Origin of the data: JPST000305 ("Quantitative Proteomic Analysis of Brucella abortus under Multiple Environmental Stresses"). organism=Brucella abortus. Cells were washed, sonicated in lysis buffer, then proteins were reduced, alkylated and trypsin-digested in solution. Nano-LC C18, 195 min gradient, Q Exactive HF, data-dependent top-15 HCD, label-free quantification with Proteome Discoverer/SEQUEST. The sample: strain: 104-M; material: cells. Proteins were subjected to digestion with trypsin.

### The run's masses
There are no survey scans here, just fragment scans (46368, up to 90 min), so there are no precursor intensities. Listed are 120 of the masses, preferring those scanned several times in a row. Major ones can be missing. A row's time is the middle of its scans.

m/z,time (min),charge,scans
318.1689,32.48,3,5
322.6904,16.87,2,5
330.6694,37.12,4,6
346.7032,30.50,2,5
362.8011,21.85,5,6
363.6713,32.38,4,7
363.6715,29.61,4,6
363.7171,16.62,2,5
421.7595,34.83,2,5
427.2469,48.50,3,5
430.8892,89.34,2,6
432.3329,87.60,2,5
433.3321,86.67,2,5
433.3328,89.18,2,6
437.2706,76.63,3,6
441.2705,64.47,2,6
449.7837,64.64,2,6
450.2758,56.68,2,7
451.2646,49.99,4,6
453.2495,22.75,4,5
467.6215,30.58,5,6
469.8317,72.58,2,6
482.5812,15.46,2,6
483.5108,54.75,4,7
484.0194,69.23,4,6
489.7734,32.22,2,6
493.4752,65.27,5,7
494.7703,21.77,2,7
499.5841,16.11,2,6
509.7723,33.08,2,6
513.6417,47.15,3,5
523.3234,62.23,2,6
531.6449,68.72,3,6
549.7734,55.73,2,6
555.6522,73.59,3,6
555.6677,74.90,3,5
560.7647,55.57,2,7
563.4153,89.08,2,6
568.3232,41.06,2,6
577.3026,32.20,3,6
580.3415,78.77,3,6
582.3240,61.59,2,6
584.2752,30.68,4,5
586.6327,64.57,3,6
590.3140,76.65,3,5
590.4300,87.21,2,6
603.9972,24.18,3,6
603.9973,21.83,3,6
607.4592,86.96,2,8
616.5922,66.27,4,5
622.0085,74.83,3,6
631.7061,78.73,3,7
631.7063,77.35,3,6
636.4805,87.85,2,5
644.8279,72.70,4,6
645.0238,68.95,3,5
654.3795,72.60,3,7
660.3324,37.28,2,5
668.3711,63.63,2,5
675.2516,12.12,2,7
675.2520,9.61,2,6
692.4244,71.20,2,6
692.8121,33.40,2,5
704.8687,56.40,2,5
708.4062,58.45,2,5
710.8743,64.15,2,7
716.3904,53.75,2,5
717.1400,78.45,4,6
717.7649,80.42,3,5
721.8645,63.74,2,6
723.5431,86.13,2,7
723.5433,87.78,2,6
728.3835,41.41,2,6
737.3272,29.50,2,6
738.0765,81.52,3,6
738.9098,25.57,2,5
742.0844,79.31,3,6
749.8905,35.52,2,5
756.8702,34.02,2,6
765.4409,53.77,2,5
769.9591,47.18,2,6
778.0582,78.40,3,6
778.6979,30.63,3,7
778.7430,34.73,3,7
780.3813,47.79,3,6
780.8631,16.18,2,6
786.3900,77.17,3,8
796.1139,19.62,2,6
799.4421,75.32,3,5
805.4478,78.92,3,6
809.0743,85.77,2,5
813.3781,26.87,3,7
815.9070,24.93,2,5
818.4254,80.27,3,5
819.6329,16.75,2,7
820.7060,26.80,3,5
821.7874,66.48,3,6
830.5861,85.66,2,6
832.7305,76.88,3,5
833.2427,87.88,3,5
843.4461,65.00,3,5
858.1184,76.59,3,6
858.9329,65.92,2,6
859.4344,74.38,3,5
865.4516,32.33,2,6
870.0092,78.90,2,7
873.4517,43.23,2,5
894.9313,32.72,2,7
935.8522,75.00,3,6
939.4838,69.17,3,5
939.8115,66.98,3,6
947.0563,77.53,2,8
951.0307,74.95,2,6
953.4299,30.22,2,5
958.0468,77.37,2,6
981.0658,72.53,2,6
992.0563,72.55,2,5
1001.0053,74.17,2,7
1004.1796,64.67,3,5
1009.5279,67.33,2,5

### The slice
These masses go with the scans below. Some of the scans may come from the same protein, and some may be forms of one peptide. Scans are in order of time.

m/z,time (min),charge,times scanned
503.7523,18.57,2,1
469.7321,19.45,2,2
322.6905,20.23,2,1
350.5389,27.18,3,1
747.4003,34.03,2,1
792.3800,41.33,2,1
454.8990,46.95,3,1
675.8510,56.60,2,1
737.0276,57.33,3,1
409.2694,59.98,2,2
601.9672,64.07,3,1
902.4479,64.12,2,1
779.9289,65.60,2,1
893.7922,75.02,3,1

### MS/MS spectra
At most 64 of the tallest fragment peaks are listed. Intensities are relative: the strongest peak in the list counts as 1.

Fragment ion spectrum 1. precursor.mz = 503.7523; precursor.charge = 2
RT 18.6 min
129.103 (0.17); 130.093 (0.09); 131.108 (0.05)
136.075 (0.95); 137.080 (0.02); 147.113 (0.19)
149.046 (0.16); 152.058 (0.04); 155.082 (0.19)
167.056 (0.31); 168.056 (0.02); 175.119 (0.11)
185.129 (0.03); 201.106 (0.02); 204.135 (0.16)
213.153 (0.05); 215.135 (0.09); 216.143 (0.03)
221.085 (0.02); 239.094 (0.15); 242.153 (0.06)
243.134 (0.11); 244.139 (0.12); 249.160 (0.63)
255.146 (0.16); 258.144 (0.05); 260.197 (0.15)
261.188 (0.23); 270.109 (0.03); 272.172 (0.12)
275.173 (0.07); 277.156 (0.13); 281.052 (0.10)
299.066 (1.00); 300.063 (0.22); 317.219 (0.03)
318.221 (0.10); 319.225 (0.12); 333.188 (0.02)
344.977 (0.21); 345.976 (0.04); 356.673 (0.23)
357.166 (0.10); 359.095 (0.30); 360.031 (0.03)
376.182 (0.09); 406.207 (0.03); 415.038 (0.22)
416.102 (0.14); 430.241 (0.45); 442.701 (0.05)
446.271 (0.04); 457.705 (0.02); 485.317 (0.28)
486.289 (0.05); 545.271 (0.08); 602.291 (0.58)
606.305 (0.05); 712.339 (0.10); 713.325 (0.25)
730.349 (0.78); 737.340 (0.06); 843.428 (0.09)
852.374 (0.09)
Peak assignments: 175.12: y1 +R, 272.17: y2 +P, 430.24: y4 +AS, 545.27: y5 +D, 602.29: y6 +G, 730.35: y7 +Q, 843.43: y8 +L, 277.16: b2 +YL, 255.15: y2-NH3, 712.34: y7-H2O, 713.33: y7-NH3, 356.67: y7-H2O++, 357.17: y7-NH3++, 249.16: a2, 136.08: Y immonium, 137.08: Y immonium isotope
Best candidate: YLQGDASPR
How sure: 99%
Could also be: none

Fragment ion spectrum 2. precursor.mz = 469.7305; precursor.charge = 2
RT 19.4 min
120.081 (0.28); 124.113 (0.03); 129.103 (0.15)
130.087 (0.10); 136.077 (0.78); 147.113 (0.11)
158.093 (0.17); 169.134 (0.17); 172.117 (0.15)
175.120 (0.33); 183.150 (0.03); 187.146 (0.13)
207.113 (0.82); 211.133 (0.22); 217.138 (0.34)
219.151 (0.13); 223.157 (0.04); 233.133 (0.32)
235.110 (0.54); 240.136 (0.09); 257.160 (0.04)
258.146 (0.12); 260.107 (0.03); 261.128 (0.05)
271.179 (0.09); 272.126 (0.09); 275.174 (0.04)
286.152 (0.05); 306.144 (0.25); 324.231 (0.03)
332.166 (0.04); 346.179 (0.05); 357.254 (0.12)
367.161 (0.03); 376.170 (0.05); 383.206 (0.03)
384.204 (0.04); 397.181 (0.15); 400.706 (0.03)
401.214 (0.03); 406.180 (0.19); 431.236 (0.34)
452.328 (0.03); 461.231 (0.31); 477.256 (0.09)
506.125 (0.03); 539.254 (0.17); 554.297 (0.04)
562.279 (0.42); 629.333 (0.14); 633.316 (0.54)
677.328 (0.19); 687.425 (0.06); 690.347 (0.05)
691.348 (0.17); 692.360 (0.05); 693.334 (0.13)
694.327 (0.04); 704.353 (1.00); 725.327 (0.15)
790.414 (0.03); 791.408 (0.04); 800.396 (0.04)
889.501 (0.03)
Peak assignments: 175.12: y1 +R, 431.24: y4 +GAQ, 562.28: y5 +M, 633.32: y6 +A, 704.35: y7 +A, 235.11: b2 +AY, 306.14: b3 +A, 158.09: y1-NH3, 286.15: y2-NH3, 207.11: a2, 260.11: AMG internal, 136.08: Y immonium
Best candidate: AYAAMGAQR
How sure: 99%
Could also be: none

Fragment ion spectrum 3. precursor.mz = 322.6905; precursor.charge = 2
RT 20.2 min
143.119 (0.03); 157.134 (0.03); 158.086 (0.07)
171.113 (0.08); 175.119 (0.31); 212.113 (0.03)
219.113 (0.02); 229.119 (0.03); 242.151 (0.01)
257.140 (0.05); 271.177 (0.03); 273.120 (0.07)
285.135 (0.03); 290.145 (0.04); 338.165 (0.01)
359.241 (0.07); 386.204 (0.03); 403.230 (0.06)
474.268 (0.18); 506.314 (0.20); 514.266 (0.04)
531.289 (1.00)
Peak assignments: no assignments
Best candidate: not identified

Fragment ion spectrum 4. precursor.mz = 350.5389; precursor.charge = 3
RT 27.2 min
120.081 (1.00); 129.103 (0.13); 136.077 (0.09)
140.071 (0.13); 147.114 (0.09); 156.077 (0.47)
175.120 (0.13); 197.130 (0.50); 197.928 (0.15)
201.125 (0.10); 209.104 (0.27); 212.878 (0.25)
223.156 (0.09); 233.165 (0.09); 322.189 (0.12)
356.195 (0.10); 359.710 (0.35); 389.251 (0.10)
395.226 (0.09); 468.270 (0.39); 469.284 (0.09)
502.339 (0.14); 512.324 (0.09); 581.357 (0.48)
Peak assignments: 175.12: y1 +R, 468.27: y4 +HGV, 581.36: y5 +L, 359.71: y6++ +H, 395.23: y7++ +A, 233.17: a2, 209.10: AH internal, 322.19: LAH internal, 120.08: F immonium
Best candidate: FLAHLHGVR
How sure: 99%
Could also be: none

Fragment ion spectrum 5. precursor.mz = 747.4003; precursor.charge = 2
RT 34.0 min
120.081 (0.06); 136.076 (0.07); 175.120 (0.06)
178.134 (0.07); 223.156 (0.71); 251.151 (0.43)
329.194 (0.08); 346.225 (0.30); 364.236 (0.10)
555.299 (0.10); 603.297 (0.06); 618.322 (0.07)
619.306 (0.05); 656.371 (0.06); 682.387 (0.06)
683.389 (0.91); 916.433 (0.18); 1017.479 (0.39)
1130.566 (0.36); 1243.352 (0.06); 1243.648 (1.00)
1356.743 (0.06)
Peak assignments: 175.12: y1 +R, 603.30: y5, 916.43: y8 +GQQ, 1017.48: y9 +T, 1130.57: y10 +I, 1243.65: y11 +L, 1356.74: y12 +I, 251.15: b2 +HI, 364.24: b3 +L, 346.23: b3-H2O, 223.16: a2
Best candidate: HILITGQQPAMER
How sure: 99%
Could also be: none

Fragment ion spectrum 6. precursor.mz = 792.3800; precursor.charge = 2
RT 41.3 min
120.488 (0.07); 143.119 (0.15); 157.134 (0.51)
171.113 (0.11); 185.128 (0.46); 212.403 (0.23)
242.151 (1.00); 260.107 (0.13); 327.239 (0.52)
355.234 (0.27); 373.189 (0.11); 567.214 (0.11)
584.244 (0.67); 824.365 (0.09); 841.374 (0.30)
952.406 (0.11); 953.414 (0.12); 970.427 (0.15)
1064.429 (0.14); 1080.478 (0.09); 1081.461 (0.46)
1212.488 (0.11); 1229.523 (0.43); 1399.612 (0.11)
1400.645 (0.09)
Peak assignments: 584.24: y5, 841.37: y8 +GTV, 970.43: y9 +E, 1229.52: y11 +MQ, 1399.61: y13 +GL, 185.13: b2 +AL, 242.15: b3 +G, 355.23: b4 +L, 567.21: y5-NH3, 824.37: y8-NH3, 952.41: y9-H2O, 1080.48: y10-H2O, 1081.46: y10-NH3, 1212.49: y11-NH3, 157.13: a2, 327.24: a4, 143.12: LG-CO internal, 171.11: LG internal, 260.11: MQ internal, 373.19: LMQ internal, 953.41: y9-H2O isotope
Best candidate: ALGLMQEGTVHNENA
How sure: 90%
Could also be: none

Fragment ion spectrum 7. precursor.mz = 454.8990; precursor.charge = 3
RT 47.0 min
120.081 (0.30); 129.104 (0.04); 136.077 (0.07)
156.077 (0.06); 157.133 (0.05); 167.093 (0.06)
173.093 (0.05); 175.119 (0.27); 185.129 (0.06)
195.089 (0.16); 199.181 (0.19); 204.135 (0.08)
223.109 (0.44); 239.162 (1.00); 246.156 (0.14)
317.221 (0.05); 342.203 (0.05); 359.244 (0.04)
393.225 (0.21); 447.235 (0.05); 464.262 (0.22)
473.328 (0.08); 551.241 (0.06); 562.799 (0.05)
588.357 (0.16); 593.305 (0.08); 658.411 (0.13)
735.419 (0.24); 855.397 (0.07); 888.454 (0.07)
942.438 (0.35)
Peak assignments: 175.12: y1 +R, 393.23: y3 +AF, 464.26: y4 +A, 593.31: y5 +E, 855.40: y7 +FD, 942.44: y8 +S, 447.24: y4-NH3, 199.18: a2, 120.08: F immonium
Best candidate: LLGHSFDEAAFR
How sure: 99%
Could also be: none

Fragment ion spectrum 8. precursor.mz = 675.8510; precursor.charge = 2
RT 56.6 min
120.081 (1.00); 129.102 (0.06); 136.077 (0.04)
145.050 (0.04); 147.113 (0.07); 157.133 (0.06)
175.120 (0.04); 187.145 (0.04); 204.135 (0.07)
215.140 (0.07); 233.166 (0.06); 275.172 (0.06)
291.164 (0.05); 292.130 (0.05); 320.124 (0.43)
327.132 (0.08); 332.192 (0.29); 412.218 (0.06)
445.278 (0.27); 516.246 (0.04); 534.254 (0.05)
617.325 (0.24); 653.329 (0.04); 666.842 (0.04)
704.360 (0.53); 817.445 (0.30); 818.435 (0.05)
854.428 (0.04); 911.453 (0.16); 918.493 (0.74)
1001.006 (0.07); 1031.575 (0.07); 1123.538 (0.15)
Peak assignments: 147.11: y1 +K, 204.14: y2 +G, 275.17: y3 +A, 332.19: y4 +G, 445.28: y5 +L, 617.33: y7 +GD, 704.36: y8 +S, 817.45: y9 +L, 918.49: y10 +T, 1031.58: y11 +I, 320.12: b3 +GDF, 534.25: b5 +IT, 129.10: y1-H2O, 516.25: b5-H2O, 292.13: a3, 666.84: p-H2O++, 187.15: IT-CO internal, 215.14: IT internal, 120.08: F immonium
Best candidate: GDFITLSGDLGAGK
How sure: 99%
Could also be: none

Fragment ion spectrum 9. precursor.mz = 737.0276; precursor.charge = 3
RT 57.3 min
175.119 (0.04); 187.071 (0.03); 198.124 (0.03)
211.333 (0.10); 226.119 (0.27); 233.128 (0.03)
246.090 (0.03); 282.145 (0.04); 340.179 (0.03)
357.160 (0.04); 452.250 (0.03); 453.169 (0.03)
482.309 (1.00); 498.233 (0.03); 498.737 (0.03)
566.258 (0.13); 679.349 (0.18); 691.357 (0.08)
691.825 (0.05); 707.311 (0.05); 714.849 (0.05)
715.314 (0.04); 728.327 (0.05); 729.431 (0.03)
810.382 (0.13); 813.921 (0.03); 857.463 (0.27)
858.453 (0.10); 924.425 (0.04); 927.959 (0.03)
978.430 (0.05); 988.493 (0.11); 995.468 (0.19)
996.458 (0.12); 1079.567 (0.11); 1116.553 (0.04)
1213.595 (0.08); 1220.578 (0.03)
Peak assignments: 175.12: y1 +R, 482.31: y4 +PPL, 857.46: y7 +PYD, 988.49: y8 +M, 1116.55: y9 +Q, 1213.60: y10 +P, 453.17: b4, 566.26: b5 +I, 679.35: b6 +L, 340.18: b6++, 810.38: b7 +M, 924.43: b8 +N, 995.47: b9 +A, 498.23: b9++, 1220.58: b11 +PQ, 978.43: b9-NH3, 187.07: GE internal, 198.12: PQ-CO internal, 226.12: PQ internal, 246.09: MN internal, 357.16: PQM internal, 498.74: b9++ isotope
Best candidate: HGEEILMNAPQMPYDPPLR with an M+1 precursor
How sure: 99%
Could also be: none

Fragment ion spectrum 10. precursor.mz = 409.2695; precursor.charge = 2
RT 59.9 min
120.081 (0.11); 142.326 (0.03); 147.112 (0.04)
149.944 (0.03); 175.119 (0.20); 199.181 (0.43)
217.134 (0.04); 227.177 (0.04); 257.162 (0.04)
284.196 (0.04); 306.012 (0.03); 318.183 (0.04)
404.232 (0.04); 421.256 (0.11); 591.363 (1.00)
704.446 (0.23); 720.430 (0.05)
Peak assignments: 175.12: y1 +R, 421.26: y3 +FV, 591.36: y5 +GL, 704.45: y6 +L, 227.18: b2 +LL, 284.20: b3 +G, 257.16: y2-NH3, 404.23: y3-NH3, 199.18: a2, 318.18: GLF internal, 120.08: F immonium
Best candidate: LLGLFVR
How sure: 99%
Could also be: none

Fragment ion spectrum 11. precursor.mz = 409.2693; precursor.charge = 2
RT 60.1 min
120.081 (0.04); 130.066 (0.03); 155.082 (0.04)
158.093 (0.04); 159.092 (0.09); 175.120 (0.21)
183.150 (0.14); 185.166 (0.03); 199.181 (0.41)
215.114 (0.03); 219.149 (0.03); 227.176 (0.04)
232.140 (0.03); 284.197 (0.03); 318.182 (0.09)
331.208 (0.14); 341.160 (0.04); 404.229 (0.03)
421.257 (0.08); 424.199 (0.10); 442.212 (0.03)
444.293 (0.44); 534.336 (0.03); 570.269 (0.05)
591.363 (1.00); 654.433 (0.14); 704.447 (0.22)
The same precursor as scan 10 and at about the same time. Shared peaks include that scan's b2, b3, y1, y3, y5 and y6.
Peak assignments: 175.12: y1 +R, 421.26: y3 +FV, 534.34: y4 +L, 591.36: y5 +G, 704.45: y6 +L, 227.18: b2 +LL, 284.20: b3 +G, 158.09: y1-NH3, 404.23: y3-NH3, 199.18: a2, 318.18: GLF internal, 120.08: F immonium
Best candidate: LLGLFVR
How sure: 99%
Could also be: none

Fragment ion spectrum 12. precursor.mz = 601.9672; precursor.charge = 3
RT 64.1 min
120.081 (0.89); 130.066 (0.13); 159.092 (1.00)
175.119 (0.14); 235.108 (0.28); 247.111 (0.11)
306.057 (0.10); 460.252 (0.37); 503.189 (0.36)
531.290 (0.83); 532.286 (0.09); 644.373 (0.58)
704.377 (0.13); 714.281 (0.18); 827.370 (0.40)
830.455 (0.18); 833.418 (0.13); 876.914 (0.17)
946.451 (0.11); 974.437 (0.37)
Peak assignments: 460.25: y5, 531.29: y6 +A, 644.37: y7 +L, 830.46: y8 +W, 503.19: b4, 714.28: b6 +PN, 827.37: b7 +L, 974.44: b8 +F, 120.08: F immonium, 159.09: W immonium
Best candidate: DYHSPNLFWLAGAQGK
How sure: 90%
Could also be: none

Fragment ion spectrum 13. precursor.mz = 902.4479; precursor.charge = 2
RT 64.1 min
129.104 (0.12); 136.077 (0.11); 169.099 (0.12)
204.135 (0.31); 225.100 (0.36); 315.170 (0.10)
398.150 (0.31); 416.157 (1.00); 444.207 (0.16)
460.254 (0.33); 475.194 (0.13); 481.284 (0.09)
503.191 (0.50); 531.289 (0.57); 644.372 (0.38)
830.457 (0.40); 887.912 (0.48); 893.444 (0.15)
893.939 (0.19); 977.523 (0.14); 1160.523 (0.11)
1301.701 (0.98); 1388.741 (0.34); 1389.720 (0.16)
Same neutral mass as scan 12, at another charge and at about the same time. The peaks in common include that scan's b4, y5, y6, y7 and y8.
Peak assignments: 204.14: y2 +GK, 460.25: y5 +GAQ, 531.29: y6 +A, 644.37: y7 +L, 830.46: y8 +W, 977.52: y9 +F, 1301.70: y12 +PNL, 1388.74: y13 +S, 416.16: b3 +DYH, 503.19: b4 +S, 1160.52: b9, 129.10: y1-H2O, 315.17: y3-NH3, 398.15: b3-H2O, 475.19: a4, 893.44: p-H2O++, 893.94: p-NH3++, 225.10: HS internal, 136.08: Y immonium
Best candidate: DYHSPNLFWLAGAQGK
How sure: 99%
Could also be: none

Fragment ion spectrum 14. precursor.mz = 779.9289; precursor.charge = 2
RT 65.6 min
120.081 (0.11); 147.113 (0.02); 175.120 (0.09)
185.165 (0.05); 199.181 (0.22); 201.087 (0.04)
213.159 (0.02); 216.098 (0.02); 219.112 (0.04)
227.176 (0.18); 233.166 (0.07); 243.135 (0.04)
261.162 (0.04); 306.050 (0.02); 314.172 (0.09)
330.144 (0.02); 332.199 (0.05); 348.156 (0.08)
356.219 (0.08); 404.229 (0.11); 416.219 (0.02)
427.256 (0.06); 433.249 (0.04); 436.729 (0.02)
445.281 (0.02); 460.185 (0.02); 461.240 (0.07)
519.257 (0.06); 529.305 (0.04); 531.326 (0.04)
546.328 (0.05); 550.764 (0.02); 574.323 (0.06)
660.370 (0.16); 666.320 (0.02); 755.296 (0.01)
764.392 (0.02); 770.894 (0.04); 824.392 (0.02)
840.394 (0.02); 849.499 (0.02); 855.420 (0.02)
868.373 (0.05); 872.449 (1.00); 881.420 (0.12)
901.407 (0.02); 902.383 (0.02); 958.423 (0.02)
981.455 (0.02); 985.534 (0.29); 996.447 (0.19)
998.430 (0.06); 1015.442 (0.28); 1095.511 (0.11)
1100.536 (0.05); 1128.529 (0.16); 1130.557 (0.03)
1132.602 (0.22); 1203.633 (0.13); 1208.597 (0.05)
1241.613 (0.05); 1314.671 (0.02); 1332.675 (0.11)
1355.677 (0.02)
Peak assignments: 175.12: y1 +R, 531.33: y5, 660.37: y6 +E, 872.45: y8 +PD, 436.73: y8++, 985.53: y9 +L, 1132.60: y10 +F, 1203.63: y11 +A, 1332.68: y12 +E, 227.18: b2 +IL, 356.22: b3 +E, 427.26: b4 +A, 574.32: b5 +F, 855.42: y8-NH3, 1314.67: y12-H2O, 199.18: a2, 546.33: a5, 201.09: EA internal, 219.11: AF internal, 243.14: LE internal, 314.17: LEA internal, 330.14: EAF-H2O internal, 332.20: AFL internal, 348.16: EAF internal, 461.24: LEAF internal, 120.08: F immonium
Best candidate: ILEAFLPDEAATLR
How sure: 99%
Could also be: none
Likely interfering peptide: FIGGHGNSMGGILVDGGTFDWAK, charge 3, m/z 779.38; its peaks: 147.11: y1, 261.16: b2, 404.23: y3, 519.26: y4, 824.39: y7, 881.42: y8, 958.42: b10, 996.45: y9, 1015.44: b11, 1095.51: y10, 1128.53: b12, 1208.60: y11, 1241.61: b13

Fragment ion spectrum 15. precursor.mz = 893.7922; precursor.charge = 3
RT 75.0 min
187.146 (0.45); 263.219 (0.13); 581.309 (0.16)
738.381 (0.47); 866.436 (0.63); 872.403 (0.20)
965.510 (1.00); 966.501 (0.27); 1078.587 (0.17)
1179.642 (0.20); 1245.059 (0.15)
Peak assignments: 738.38: y6, 866.44: y7 +Q, 965.51: y8 +V, 1078.59: y9 +L, 1179.64: y10 +T, 872.40: b9, 187.15: a2
Best candidate: TIADDAGLDVPSPTFTLVQSYEALR
How sure: 90%
Could also be: none

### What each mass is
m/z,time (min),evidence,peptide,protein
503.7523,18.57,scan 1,YLQGDASPR,tRNA threonylcarbamoyladenosine biosynthesis protein TsaE (Q57AG0)
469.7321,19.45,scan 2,AYAAMGAQR,tRNA threonylcarbamoyladenosine biosynthesis protein TsaE (Q57AG0)
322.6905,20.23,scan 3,no label,-
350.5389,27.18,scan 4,FLAHLHGVR,tRNA threonylcarbamoyladenosine biosynthesis protein TsaE (Q57AG0)
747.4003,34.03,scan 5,HILITGQQPAMER,tRNA threonylcarbamoyladenosine biosynthesis protein TsaE (Q57AG0)
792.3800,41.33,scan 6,ALGLMQEGTVHNENA,tRNA threonylcarbamoyladenosine biosynthesis protein TsaE (Q57AG0)
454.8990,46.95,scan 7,LLGHSFDEAAFR,tRNA threonylcarbamoyladenosine biosynthesis protein TsaE (Q57AG0)
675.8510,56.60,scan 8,GDFITLSGDLGAGK,tRNA threonylcarbamoyladenosine biosynthesis protein TsaE (Q57AG0)
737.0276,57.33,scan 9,HGEEILMNAPQMPYDPPLR with an M+1 precursor,tRNA threonylcarbamoyladenosine biosynthesis protein TsaE (Q57AG0)
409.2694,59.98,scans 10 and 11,LLGLFVR,tRNA threonylcarbamoyladenosine biosynthesis protein TsaE (Q57AG0)
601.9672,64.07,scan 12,DYHSPNLFWLAGAQGK,tRNA threonylcarbamoyladenosine biosynthesis protein TsaE (Q57AG0)
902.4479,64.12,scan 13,DYHSPNLFWLAGAQGK,tRNA threonylcarbamoyladenosine biosynthesis protein TsaE (Q57AG0)
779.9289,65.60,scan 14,ILEAFLPDEAATLR,tRNA threonylcarbamoyladenosine biosynthesis protein TsaE (Q57AG0)
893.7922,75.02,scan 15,TIADDAGLDVPSPTFTLVQSYEALR,tRNA threonylcarbamoyladenosine biosynthesis protein TsaE (Q57AG0)

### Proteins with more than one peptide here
- Scans 1, 2, 4, 5, 6, 7, 8, 9, 10, 11, 12, 13, 14 and 15: 12 peptides of tRNA threonylcarbamoyladenosine biosynthesis protein TsaE (BruAb1_2075, Q57AG0). These scans cover residues 9-22, 34-47, 57-81, 141-153, 176-184, 193-211, 284-292, 365-380, 429-440, 442-450, 454-460 and 499-513 of its 513 residues.